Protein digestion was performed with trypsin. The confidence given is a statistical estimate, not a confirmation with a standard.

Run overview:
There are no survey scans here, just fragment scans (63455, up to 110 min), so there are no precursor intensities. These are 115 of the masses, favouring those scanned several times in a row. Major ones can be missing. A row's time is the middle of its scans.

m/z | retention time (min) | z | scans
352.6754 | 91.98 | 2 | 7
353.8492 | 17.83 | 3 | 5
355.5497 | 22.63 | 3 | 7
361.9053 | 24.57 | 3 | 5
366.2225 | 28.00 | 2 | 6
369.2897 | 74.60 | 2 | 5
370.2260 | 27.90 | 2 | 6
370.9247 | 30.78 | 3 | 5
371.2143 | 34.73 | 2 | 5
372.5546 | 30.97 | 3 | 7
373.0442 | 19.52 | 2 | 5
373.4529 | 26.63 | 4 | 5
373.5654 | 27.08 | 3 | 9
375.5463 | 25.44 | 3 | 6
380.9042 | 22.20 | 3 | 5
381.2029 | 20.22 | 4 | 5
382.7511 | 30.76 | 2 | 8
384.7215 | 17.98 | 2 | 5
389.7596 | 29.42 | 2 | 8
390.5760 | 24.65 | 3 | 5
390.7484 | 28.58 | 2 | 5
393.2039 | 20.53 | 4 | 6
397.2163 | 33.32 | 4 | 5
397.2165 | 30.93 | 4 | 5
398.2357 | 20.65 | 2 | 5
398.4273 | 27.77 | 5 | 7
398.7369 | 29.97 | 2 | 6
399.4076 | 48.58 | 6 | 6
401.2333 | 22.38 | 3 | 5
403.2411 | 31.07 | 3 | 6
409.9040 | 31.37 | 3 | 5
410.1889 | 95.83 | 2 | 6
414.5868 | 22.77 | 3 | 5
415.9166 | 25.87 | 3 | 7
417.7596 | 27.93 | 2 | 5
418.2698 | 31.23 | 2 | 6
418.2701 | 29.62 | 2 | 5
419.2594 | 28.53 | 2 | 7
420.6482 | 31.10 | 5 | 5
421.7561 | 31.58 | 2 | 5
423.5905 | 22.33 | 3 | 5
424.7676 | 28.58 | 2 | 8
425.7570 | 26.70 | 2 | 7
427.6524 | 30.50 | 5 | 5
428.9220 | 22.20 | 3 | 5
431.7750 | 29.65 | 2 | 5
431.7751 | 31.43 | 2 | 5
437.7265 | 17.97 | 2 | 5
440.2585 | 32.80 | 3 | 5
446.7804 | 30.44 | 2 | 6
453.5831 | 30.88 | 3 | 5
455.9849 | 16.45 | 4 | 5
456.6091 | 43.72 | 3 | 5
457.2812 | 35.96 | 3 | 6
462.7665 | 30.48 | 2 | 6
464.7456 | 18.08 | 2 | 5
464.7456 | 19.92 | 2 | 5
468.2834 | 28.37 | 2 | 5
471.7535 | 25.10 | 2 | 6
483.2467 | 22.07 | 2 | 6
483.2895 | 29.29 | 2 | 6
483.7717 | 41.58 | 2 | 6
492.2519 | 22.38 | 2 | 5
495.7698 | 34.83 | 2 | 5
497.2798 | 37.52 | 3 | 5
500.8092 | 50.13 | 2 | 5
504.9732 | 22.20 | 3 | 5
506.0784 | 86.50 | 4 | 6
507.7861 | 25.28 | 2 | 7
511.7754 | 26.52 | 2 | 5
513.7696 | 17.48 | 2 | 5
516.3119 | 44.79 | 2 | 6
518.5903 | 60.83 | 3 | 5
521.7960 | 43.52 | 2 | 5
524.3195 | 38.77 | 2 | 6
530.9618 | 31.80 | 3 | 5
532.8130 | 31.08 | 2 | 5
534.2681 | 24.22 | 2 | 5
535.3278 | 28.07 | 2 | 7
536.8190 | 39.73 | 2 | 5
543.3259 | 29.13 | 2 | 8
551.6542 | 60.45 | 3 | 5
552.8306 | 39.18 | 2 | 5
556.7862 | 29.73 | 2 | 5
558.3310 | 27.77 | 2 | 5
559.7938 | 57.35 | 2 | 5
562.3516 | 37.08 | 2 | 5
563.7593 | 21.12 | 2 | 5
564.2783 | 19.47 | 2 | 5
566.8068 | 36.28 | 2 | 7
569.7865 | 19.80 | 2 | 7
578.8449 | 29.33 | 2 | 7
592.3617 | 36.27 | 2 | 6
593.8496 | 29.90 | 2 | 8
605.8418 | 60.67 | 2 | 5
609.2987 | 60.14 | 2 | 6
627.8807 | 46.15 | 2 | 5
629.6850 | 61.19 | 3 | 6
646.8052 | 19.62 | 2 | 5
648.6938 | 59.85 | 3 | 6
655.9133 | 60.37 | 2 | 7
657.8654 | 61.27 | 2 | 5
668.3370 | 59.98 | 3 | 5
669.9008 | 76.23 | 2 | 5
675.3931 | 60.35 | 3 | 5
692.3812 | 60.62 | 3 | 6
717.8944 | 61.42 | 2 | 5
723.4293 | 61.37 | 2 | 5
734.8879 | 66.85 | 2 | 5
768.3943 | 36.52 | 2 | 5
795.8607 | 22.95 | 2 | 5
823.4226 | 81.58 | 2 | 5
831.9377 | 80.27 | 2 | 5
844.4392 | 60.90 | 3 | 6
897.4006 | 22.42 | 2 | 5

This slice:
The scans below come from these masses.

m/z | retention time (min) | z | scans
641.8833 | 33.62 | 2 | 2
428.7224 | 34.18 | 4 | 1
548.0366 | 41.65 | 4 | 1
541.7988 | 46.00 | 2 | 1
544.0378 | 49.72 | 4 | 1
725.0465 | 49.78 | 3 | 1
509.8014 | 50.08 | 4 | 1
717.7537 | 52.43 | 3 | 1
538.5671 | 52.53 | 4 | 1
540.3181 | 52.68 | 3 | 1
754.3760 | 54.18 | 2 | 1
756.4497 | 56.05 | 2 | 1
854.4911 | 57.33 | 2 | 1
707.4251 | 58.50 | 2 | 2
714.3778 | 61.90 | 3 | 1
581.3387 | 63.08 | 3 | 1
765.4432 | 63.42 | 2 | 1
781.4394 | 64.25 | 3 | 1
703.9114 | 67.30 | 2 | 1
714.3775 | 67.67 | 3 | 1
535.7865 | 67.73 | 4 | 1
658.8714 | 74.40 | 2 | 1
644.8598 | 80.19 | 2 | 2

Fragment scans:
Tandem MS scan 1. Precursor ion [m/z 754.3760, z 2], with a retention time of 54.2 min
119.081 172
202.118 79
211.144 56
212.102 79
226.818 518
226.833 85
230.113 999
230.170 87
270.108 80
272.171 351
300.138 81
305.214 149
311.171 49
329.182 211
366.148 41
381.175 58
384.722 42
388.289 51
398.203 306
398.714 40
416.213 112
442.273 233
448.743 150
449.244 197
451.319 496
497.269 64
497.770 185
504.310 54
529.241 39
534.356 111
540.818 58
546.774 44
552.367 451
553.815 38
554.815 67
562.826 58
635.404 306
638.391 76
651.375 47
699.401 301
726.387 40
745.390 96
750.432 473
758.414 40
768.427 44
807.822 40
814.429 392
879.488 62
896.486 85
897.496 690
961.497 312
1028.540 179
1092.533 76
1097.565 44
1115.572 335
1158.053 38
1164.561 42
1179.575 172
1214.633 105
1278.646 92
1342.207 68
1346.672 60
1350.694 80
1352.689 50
Proposed peptide: TQVSMFDM(ox)TK(tmtpro)
Confidence: 0.99
Peaks accounted for:
mz,ion
230.11,b2
897.50,y5-CH4SO
451.32,y1
750.43,y4-CH4SO
552.37,y2
814.43,y4
1115.57,y7-CH4SO
961.50,y5
635.40,y3-CH4SO
398.20,b4-H2O
699.40,y3
329.18,b3
1028.54,y6-CH4SO
1179.58,y7
305.21,intact tag
416.21,b4
534.36,y2-H2O
1214.63,y8-CH4SO
1278.65,y8
212.10,b2-H2O
202.12,a2
1092.53,y6
311.17,b3-H2O
546.77,y6++
366.15,internal SMF
529.24,b5-H2O

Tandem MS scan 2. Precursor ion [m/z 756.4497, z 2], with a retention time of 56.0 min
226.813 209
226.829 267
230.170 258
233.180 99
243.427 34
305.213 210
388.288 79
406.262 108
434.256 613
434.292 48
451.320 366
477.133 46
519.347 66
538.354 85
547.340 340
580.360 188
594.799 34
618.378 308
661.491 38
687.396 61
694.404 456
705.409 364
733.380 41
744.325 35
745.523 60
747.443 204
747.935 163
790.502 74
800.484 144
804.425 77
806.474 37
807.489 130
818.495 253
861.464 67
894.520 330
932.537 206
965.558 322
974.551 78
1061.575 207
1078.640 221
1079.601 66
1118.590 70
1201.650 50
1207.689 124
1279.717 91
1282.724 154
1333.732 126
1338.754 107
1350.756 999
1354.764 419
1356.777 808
Proposed peptide: (tmtpro)-EIASLNEK(tmtpro)
Confidence: 0.60
Other contenders: (tmtpro)-ELASLNEK(tmtpro) 0.35
Peaks accounted for, assuming the first:
mz,ion
434.26,b1
694.40,y3
451.32,y1
705.41,b4
547.34,b2
894.52,y5
965.56,y6
618.38,b3
818.50,b5
1078.64,y7
305.21,intact tag
1061.58,b7
932.54,b6
747.44,prec-H2O++
580.36,y2
747.94,prec-NH3++
800.48,b5-H2O
807.49,y4
406.26,a1
790.50,a5
519.35,a2
687.40,b4-H2O
434.29,y1-NH3

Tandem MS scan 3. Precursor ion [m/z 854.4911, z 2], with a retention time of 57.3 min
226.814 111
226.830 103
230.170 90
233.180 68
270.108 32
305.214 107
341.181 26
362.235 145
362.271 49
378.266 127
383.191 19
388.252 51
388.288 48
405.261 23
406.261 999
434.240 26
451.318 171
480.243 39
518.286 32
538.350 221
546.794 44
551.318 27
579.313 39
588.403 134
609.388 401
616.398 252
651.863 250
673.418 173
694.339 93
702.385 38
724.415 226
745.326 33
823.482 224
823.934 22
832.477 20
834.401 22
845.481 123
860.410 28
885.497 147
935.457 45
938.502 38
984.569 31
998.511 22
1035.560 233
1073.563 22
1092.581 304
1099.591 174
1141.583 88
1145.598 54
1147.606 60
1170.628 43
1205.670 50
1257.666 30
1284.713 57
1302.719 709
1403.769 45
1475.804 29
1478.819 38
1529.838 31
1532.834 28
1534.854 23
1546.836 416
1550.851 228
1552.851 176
Proposed peptide: (tmtpro)-TPLGPDVDASK(tmtpro)
Confidence: 0.99
Peaks accounted for:
mz,ion
406.26,b1
1302.72,y10
609.39,y3
1092.58,y8
616.40,b3
651.86,y10++
1035.56,y7
724.42,y4
823.48,y5
538.35,y2
1099.59,b8
673.42,b4
451.32,y1
885.50,b6
588.40,a3
378.27,a1
845.48,prec-H2O++
305.21,intact tag
1284.71,y10-H2O
1205.67,y9
546.79,y8++
1170.63,b9
579.31,internal PLGPDV
480.24,internal PLGPD
938.50,y6
518.29,y7++
270.11,internal GPD
984.57,b7
1257.67,b10
383.19,internal LGPD

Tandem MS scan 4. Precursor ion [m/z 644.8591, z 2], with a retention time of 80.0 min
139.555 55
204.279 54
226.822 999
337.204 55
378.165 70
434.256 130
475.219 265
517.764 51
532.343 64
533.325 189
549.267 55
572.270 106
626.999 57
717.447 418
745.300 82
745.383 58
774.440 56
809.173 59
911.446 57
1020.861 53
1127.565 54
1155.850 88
Proposed peptide: (tmtpro)-EVLAPPPFD
Confidence: 0.99
Peaks accounted for:
mz,ion
717.45,b4
475.22,y4
533.33,b2
434.26,b1
572.27,y5
378.17,y3

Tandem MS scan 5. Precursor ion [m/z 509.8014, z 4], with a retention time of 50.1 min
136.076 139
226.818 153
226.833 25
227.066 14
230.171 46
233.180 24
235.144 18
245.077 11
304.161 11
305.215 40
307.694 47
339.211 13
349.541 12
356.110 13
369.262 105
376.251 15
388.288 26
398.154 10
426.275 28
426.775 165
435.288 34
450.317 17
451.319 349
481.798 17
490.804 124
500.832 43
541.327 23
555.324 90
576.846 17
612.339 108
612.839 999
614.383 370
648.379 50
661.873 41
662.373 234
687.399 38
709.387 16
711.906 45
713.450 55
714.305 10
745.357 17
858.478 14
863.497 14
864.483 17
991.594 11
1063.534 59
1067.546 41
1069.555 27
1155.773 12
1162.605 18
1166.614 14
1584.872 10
Proposed peptide: (tmtpro)-K(tmtpro)DQEDVVYK(tmtpro)
Confidence: 0.99
Peaks accounted for:
mz,ion
612.84,b5++
614.38,y2
451.32,y1
662.37,b6++
426.78,b2++
136.08,immonium Y
490.80,b3++
369.26,b1++
555.32,b4++
713.45,y3
307.69,y2++
711.91,b7++
305.22,intact tag
481.80,b3-H2O++
227.07,internal ED-H2O
245.08,internal ED

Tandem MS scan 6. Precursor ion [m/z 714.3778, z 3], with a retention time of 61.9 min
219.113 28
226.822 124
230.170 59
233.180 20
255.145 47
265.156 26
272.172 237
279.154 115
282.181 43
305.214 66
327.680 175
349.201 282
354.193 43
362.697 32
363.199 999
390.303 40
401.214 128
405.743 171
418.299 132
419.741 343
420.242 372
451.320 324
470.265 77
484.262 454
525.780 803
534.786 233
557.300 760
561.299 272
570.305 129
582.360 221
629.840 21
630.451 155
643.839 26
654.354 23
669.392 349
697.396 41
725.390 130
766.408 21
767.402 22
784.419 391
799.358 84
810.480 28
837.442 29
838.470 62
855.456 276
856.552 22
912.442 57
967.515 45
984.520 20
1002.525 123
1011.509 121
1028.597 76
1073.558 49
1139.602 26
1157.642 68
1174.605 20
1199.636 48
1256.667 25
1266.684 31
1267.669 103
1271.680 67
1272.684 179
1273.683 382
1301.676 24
Proposed peptide: (tmtpro)-DHPAIETAFAN(deam)SMK(tmtpro)
Confidence: 0.99
Peaks accounted for:
mz,ion
363.20,b4++
525.78,b7-H2O++
557.30,b2
484.26,b6++
784.42,y4
420.24,b1
669.39,y3
419.74,b5++
451.32,y1
855.46,y5
561.30,b8-H2O++
534.79,b7++
582.36,y2
327.68,b3++
725.39,b4
570.31,b8++
1002.53,y6
279.15,b2++
305.21,intact tag
838.47,b5
1073.56,y7
967.52,b6
282.18,internal PAI
354.19,b4-H2O++
697.40,a4
837.44,y5-H2O
810.48,a5
219.11,internal AF
643.84,b9++
1139.60,b8
654.35,b3
766.41,y4-H2O
1174.61,y8
984.52,y6-H2O

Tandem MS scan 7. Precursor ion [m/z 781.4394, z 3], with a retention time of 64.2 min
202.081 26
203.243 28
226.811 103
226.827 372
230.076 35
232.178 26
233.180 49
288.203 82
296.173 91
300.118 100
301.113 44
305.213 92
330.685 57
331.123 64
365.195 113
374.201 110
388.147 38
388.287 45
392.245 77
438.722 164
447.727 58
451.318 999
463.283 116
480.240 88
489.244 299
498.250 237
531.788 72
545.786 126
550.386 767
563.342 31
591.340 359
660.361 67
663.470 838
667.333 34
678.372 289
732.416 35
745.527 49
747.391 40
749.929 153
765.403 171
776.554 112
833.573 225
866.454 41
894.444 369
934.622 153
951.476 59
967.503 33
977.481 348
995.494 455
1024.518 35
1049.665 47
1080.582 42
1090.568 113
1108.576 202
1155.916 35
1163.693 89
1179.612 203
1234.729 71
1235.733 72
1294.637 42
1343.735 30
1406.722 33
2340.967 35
Proposed peptide: (tmtpro)-SAQSSETIAN(deam)NTGILVK(tmtpro)
Confidence: 0.60
Other contenders: (tmtpro)-SAQSSETIANN(deam)TGILVK(tmtpro) 0.40
Peaks accounted for, assuming the first:
mz,ion
451.32,y1
663.47,y3
550.39,y2
995.49,b7
894.44,b6
591.34,b3
977.48,b7-H2O
678.37,b4
833.57,y5
1179.61,b9
1108.58,b8
765.40,b5
934.62,y6
463.28,b2
1090.57,b8-H2O
776.55,y4
305.21,intact tag
1163.69,y8
392.25,b1
1235.73,y9 isotope
1234.73,y9
660.36,b4-H2O
331.12,internal N(deam)NT
301.11,internal AN(deam)N
1080.58,a8
1294.64,b10
866.45,a6
747.39,b5-H2O
388.15,internal N(deam)NTG
230.08,internal N(deam)N
967.50,a7
563.34,a3
202.08,internal N(deam)N-CO

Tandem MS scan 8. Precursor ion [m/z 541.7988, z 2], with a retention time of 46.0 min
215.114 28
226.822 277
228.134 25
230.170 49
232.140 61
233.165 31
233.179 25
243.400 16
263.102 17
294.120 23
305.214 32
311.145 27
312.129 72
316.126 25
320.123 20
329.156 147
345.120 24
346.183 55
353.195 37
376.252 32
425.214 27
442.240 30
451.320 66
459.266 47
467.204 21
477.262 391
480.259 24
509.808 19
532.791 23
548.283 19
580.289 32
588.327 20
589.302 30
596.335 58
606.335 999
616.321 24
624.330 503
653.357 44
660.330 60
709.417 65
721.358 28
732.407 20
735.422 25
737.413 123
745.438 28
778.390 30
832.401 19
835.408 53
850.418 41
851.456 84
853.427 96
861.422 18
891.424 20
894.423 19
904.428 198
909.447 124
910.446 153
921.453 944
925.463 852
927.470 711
Proposed peptide: (tmtpro)-GDFINGR
Confidence: 0.99
Peaks accounted for:
mz,ion
606.34,y5
624.33,b3
477.26,b2
329.16,y3-NH3
737.41,b4
851.46,b5
709.42,a4
232.14,y2
596.34,a3
346.18,y3
459.27,y4
305.21,intact tag
589.30,y5-NH3
442.24,y4-NH3
721.36,y6
215.11,y2-NH3
532.79,prec-H2O++

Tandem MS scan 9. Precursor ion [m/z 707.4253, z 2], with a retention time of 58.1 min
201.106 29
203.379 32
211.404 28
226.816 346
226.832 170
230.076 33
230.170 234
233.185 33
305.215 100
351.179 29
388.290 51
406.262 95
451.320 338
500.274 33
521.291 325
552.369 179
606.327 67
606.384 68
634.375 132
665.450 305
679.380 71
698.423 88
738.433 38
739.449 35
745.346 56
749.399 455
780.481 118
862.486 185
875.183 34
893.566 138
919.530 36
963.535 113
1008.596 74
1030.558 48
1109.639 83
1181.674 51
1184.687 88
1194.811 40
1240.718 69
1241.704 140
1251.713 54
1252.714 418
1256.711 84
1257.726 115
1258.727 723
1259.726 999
Proposed peptide: (tmtpro)-TDIDLTK(tmtpro)
Confidence: 0.99
Peaks accounted for:
mz,ion
749.40,b4
451.32,y1
521.29,b2
665.45,y3
862.49,b5
552.37,y2
893.57,y5
634.38,b3
780.48,y4
963.54,b6
305.22,intact tag
406.26,b1
698.42,prec-H2O++
1008.60,y6
606.38,a3

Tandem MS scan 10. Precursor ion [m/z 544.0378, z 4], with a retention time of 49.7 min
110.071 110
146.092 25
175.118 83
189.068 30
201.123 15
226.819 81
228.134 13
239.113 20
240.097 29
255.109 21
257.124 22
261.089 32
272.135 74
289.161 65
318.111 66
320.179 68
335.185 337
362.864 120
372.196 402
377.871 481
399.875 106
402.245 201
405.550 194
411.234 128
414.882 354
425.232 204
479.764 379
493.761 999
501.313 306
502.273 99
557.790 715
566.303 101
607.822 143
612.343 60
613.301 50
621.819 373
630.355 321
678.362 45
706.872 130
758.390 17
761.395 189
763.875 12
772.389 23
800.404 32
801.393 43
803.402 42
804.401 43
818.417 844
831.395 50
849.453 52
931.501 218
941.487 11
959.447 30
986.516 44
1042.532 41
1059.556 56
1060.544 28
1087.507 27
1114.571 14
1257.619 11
Proposed peptide: (tmtpro)-GREMAHQQIGMEVLNR
Confidence: 0.99
Peaks accounted for:
mz,ion
493.76,b6++
818.42,y7
557.79,b7++
372.20,b7+++
621.82,b8++
414.88,b8+++
630.36,y5
501.31,y4
931.50,y8
425.23,b5++
402.25,y3
761.40,y6
706.87,b10++
110.07,immonium H
175.12,y1
272.14,y2-NH3
318.11,internal GME
289.16,y2
612.34,y5-H2O
1059.56,y9
849.45,b5
613.30,b8-NH3++
678.36,b9++
986.52,b6
801.39,y7-NH3
1042.53,y9-NH3
800.40,y7-H2O
261.09,internal EM
189.07,internal GM
772.39,b11++
257.12,internal QQ
1114.57,b7
228.13,internal LN
763.88,y13++

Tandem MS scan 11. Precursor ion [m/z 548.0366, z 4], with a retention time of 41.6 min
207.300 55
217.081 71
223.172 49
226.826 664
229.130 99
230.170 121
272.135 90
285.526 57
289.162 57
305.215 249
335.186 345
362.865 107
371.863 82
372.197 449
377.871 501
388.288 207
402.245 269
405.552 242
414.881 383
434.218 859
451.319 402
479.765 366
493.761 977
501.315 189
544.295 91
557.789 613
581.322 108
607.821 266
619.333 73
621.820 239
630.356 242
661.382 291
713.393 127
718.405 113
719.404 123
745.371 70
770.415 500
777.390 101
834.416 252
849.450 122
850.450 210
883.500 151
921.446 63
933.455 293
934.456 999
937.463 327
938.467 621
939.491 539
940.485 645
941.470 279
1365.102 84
Compared with scan 10, this peptide measures about 16.00 Da heavier. Recurring here: that scan's b7++, b7+++, b8++, b8+++, y2, y3, y4 and y5. Shifted by that mass: that scan's y6 to 777.39, y7 to 834.42.
Proposed peptide: (tmtpro)-GREMAHQQIGM(ox)EVLNR
Confidence: 0.99
Peaks accounted for:
mz,ion
493.76,b6++
557.79,b7++
770.42,y7-CH4SO
372.20,b7+++
414.88,b8+++
402.25,y3
834.42,y7
305.22,intact tag
630.36,y5
621.82,b8++
501.32,y4
883.50,y8-CH4SO
713.39,y6-CH4SO
849.45,b5
777.39,y6
272.14,y2-NH3
289.16,y2

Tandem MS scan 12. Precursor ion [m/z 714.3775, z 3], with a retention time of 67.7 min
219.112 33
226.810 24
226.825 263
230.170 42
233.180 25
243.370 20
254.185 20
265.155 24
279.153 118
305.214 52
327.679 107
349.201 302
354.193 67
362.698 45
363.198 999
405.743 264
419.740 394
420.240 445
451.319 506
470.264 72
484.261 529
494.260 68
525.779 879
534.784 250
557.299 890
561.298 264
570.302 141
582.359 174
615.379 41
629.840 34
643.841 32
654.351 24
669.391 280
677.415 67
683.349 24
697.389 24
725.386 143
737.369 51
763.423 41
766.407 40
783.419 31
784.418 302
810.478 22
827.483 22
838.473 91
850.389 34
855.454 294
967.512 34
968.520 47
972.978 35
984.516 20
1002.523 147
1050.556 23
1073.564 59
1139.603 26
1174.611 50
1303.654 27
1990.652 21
The same precursor as scan 6, but 6 min later. Recurring here: scan 6's y1, y2, y3, y4, y5, y6, y7 and y8.
Proposed peptide: (tmtpro)-DHPAIETAFAN(deam)SMK(tmtpro)
Confidence: 0.99
Peaks accounted for:
mz,ion
363.20,b4++
557.30,b2
525.78,b7-H2O++
484.26,b6++
451.32,y1
420.24,b1
419.74,b5++
784.42,y4
855.45,y5
669.39,y3
561.30,b8-H2O++
534.78,b7++
582.36,y2
1002.52,y6
725.39,b4
570.30,b8++
279.15,b2++
327.68,b3++
838.47,b5
354.19,b4-H2O++
1073.56,y7
305.21,intact tag
1174.61,y8
766.41,y4-H2O
967.51,b6
219.11,internal AF
643.84,b9++
1303.65,y9
1139.60,b8
697.39,a4
654.35,b3
1050.56,b7-H2O
810.48,a5
984.52,y6-H2O

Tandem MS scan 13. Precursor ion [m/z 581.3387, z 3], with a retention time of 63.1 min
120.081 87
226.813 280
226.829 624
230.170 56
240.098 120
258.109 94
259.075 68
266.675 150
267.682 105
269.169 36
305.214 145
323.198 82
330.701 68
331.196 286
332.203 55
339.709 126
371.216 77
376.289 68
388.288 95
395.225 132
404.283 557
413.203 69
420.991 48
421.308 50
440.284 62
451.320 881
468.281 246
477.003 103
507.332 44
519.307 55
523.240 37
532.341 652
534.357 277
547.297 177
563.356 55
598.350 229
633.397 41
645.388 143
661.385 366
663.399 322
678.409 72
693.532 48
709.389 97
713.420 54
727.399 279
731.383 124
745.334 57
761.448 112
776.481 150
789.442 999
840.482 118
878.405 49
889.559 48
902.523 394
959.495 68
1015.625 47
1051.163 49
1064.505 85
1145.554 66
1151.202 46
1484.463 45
Proposed peptide: (tmtpro)-VQEQLLEM(ox)K(tmtpro)
Confidence: 0.99
Peaks accounted for:
mz,ion
789.44,b4
451.32,y1
532.34,b2
404.28,b1
902.52,b5
661.39,b3
663.40,y3-CH4SO
727.40,y3
534.36,y2-CH4SO
468.28,y5-H2O++
598.35,y2
776.48,y4-CH4SO
305.21,intact tag
240.10,internal QE-H2O
840.48,y4
761.45,a4
709.39,y3-H2O
258.11,internal QE
376.29,a1

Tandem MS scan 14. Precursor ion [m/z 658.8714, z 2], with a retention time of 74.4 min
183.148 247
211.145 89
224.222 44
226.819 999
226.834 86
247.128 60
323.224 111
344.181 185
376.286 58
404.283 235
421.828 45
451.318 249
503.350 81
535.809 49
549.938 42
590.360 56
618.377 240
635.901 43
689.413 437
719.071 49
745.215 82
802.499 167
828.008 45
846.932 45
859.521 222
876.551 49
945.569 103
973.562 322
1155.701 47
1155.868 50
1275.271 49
Proposed peptide: (tmtpro)-VVDALGNPID
Confidence: 0.99
Peaks accounted for:
mz,ion
689.41,b4
973.56,b7
183.15,internal PI-CO
618.38,b3
404.28,b1
859.52,b6
344.18,y3
802.50,b5
945.57,a7
211.15,internal PI
503.35,b2
247.13,y2
376.29,a1

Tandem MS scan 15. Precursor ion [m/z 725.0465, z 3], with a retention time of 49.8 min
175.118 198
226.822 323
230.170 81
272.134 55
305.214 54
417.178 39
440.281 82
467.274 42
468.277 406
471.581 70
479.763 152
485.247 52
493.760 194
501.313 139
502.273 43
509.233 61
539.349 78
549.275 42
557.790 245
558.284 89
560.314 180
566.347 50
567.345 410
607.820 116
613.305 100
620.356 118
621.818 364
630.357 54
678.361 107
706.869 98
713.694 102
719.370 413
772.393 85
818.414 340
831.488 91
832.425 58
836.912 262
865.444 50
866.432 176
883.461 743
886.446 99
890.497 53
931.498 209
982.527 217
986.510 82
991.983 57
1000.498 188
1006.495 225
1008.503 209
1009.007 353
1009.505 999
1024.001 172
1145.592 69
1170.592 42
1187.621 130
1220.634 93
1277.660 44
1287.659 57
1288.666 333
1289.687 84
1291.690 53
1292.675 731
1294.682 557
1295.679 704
The same neutral mass as scan 10, at another charge and at about the same time. The peaks in common include that scan's b9++, b10++, b11++, y1, y4, y5, y7 and y8.
Proposed peptide: (tmtpro)-GREMAHQQIGMEVLNR
Confidence: 0.99
Peaks accounted for:
mz,ion
719.37,prec-NH3+++
621.82,b8++
818.41,y7
836.91,b12++
557.79,b7++
931.50,y8
175.12,y1
493.76,b6++
501.31,y4
1187.62,y10
678.36,b9++
613.31,b8-NH3++
886.45,b13++
706.87,b10++
772.39,b11++
986.51,b6
832.43,b5-NH3
272.13,y2-NH3
630.36,y5
305.21,intact tag
485.25,b6-NH3++
549.28,b7-NH3++
1170.59,y10-NH3
417.18,internal GMEV
Probable second peptide in the scan: (tmtpro)-YVPPEGQSLR/2 at m/z 725.40, with y5 560.31, b2 567.35, y8 883.46, b5 890.50, y9 982.53

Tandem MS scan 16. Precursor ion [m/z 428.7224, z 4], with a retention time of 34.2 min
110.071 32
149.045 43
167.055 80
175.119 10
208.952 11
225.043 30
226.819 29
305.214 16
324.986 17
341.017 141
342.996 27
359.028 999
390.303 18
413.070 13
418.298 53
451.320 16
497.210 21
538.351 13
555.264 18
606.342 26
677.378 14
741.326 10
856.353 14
Proposed peptide: (tmtpro)-IISTHDADHNER
Confidence: 0.90
Peaks accounted for:
mz,ion
418.30,b1
110.07,immonium H
497.21,y8++
555.26,y4
390.30,a1
305.21,intact tag
856.35,y7
175.12,y1
741.33,y6

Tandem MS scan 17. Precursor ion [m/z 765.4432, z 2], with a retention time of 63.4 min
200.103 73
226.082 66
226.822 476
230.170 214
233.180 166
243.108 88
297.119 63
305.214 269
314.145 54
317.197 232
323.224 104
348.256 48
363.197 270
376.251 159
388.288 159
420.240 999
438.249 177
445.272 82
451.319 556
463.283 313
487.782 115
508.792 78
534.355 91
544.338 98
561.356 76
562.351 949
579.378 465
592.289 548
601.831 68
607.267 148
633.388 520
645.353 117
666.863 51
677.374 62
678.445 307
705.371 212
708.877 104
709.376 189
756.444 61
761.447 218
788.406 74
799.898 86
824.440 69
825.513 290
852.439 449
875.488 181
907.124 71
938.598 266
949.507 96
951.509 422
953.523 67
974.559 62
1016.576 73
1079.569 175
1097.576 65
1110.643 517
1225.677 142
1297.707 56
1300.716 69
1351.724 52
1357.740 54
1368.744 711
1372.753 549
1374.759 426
Proposed peptide: (tmtpro)-N(deam)GDIFVQK(tmtpro)
Confidence: 0.99
Peaks accounted for:
mz,ion
420.24,b1
562.35,y2-NH3
451.32,y1
592.29,b3
1110.64,y7
579.38,y2
852.44,b5
951.51,b6
678.45,y3
825.51,y4
305.21,intact tag
938.60,y5
705.37,b4
1079.57,b7
824.44,a5
677.37,a4
756.44,prec-H2O++

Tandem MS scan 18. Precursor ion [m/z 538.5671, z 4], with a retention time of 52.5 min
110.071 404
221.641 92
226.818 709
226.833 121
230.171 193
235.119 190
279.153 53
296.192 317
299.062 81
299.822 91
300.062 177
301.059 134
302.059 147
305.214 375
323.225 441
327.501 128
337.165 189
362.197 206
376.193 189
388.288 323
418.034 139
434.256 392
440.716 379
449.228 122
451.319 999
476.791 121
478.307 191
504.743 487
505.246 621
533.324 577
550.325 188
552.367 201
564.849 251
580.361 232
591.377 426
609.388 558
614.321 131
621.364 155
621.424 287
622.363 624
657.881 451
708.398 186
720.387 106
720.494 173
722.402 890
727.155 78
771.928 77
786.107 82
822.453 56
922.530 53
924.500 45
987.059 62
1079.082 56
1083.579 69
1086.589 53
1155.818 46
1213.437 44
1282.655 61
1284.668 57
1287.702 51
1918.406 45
Proposed peptide: (tmtpro)-EVYK(tmtpro)DAEVGTK(tmtpro)
Confidence: 0.99
Peaks accounted for:
mz,ion
451.32,y1
722.40,b7++
622.36,b5++
533.32,b2
609.39,y3
657.88,b6++
591.38,y3-H2O
434.26,b1
305.21,intact tag
296.19,y3-H2O++
564.85,b4++
552.37,y2
771.93,b8++

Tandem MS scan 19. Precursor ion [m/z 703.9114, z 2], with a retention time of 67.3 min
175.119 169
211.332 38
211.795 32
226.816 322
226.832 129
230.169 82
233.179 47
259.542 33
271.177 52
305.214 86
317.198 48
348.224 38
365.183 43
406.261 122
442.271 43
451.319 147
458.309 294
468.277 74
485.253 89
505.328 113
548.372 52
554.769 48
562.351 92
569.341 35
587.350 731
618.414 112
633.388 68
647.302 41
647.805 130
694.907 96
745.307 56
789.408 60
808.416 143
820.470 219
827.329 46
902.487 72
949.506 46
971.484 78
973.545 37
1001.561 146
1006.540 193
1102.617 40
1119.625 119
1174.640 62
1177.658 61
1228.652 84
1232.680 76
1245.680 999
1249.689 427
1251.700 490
Proposed peptide: (tmtpro)-TVLSDEGILR
Confidence: 0.99
Peaks accounted for:
mz,ion
587.35,y5
458.31,y4
820.47,b5
1006.54,b7
175.12,y1
1001.56,y9
406.26,b1
1119.63,b8
505.33,b2
618.41,b3
694.91,prec-H2O++
305.21,intact tag
902.49,y8
789.41,y7
271.18,y2-NH3
949.51,b6
569.34,y5-H2O

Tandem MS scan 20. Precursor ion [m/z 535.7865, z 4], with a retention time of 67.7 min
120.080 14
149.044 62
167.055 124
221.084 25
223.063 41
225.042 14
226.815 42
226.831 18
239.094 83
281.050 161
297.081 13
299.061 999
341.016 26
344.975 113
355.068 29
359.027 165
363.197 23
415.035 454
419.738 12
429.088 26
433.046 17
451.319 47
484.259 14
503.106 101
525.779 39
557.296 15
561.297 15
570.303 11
Compared with scan 12, the neutral mass is about 0.99 Da lighter. Shared peaks include that scan's b2, b4++, b5++, b6++, b8++ and y1.
Proposed peptide: (tmtpro)-DHPAIETAFANSMK(tmtpro)
Confidence: 0.90
Peaks accounted for:
mz,ion
451.32,y1
525.78,b7-H2O++
363.20,b4++
557.30,b2
561.30,b8-H2O++
484.26,b6++
120.08,immonium F
419.74,b5++
570.30,b8++

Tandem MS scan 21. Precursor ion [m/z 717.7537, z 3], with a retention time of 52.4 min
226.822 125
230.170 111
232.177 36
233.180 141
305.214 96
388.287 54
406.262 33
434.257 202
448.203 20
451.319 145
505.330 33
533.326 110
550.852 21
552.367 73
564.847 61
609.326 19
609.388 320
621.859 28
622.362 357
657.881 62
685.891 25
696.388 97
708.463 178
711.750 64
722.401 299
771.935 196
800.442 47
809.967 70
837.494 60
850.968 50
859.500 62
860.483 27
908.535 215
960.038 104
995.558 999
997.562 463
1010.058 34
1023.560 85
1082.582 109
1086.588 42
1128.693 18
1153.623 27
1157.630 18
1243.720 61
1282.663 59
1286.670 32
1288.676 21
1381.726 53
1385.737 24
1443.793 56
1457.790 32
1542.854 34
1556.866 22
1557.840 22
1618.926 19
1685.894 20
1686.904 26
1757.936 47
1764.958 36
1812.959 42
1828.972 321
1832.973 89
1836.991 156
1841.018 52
Same neutral mass as scan 18, in a different charge state and at about the same time. Recurring here: scan 18's b4++, b5++, b6++, b7++, b8++, y1, y2 and y3.
Proposed peptide: (tmtpro)-EVYK(tmtpro)DAEVGTK(tmtpro)
Confidence: 0.99
Peaks accounted for:
mz,ion
622.36,b5++
609.39,y3
722.40,b7++
908.54,y6
434.26,b1
771.94,b8++
708.46,y4
451.32,y1
533.33,b2
696.39,b3
305.21,intact tag
1023.56,y7
552.37,y2
809.97,y9++
711.75,prec-H2O+++
657.88,b6++
859.50,y10++
564.85,b4++
1243.72,b5
837.49,y5
1443.79,b7
850.97,b10++
800.44,b9++
1542.85,b8
505.33,a2
406.26,a1
1618.93,y9
1128.69,b4

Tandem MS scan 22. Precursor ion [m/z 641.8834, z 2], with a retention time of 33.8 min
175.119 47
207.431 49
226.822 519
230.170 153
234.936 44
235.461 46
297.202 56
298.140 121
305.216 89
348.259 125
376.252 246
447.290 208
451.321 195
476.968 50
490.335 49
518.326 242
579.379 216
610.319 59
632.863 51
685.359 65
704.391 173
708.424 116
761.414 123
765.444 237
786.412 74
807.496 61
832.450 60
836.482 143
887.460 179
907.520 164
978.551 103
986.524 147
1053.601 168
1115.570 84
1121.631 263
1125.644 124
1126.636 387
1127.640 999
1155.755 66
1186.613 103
Proposed peptide: (tmtpro)-AAAGEGAK(tmtpro)
Confidence: 0.99
Peaks accounted for:
mz,ion
376.25,b1
518.33,b3
765.44,y5
579.38,y3
447.29,b2
451.32,y1
704.39,b5
907.52,y7
836.48,y6
348.26,a1
761.41,b6
708.42,y4
305.22,intact tag
832.45,b7
490.34,a3

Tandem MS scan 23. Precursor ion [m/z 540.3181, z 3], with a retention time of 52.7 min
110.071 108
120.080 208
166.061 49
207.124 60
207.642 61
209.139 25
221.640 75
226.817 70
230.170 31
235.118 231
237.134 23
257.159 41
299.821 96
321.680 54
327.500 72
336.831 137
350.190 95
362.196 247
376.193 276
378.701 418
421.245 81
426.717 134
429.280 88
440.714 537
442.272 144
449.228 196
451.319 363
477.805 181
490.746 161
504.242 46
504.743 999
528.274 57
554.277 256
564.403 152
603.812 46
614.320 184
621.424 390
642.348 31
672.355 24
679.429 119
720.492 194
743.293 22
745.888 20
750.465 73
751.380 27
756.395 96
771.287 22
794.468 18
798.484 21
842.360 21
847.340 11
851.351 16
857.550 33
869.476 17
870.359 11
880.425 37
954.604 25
Proposed peptide: (tmtpro)-HAEGGLADLK(tmtpro)
Confidence: 0.99
Peaks accounted for:
mz,ion
378.70,b5++
451.32,y1
564.40,y2
442.27,b1
679.43,y3
110.07,immonium H
756.40,b5
350.19,b4++
221.64,b1++
750.47,y4
528.27,b8++
321.68,b3++
257.16,b2++
642.35,b3
869.48,b6

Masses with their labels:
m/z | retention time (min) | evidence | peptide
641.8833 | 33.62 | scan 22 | (tmtpro)-AAAGEGAK(tmtpro)
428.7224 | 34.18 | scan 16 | (tmtpro)-IISTHDADHNER
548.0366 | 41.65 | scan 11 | (tmtpro)-GREMAHQQIGM(ox)EVLNR
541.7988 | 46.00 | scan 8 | (tmtpro)-GDFINGR
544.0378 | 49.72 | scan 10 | (tmtpro)-GREMAHQQIGMEVLNR
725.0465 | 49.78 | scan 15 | (tmtpro)-GREMAHQQIGMEVLNR
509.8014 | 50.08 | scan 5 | (tmtpro)-K(tmtpro)DQEDVVYK(tmtpro)
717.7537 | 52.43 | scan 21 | (tmtpro)-EVYK(tmtpro)DAEVGTK(tmtpro)
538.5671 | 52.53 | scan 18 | (tmtpro)-EVYK(tmtpro)DAEVGTK(tmtpro)
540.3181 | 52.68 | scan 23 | (tmtpro)-HAEGGLADLK(tmtpro)
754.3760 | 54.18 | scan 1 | TQVSMFDM(ox)TK(tmtpro)
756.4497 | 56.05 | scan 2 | (tmtpro)-EIASLNEK(tmtpro) (I or L uncertain)
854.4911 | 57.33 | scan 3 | (tmtpro)-TPLGPDVDASK(tmtpro)
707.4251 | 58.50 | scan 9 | (tmtpro)-TDIDLTK(tmtpro)
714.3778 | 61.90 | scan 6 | (tmtpro)-DHPAIETAFAN(deam)SMK(tmtpro)
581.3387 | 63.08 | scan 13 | (tmtpro)-VQEQLLEM(ox)K(tmtpro)
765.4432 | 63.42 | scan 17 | (tmtpro)-N(deam)GDIFVQK(tmtpro)
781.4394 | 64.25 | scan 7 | (tmtpro)-SAQSSETIAN(deam)NTGILVK(tmtpro) (site uncertain)
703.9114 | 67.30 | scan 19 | (tmtpro)-TVLSDEGILR
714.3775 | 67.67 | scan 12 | (tmtpro)-DHPAIETAFAN(deam)SMK(tmtpro)
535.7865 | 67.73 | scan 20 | (tmtpro)-DHPAIETAFANSMK(tmtpro)
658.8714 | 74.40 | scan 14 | (tmtpro)-VVDALGNPID
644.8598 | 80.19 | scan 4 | (tmtpro)-EVLAPPPFD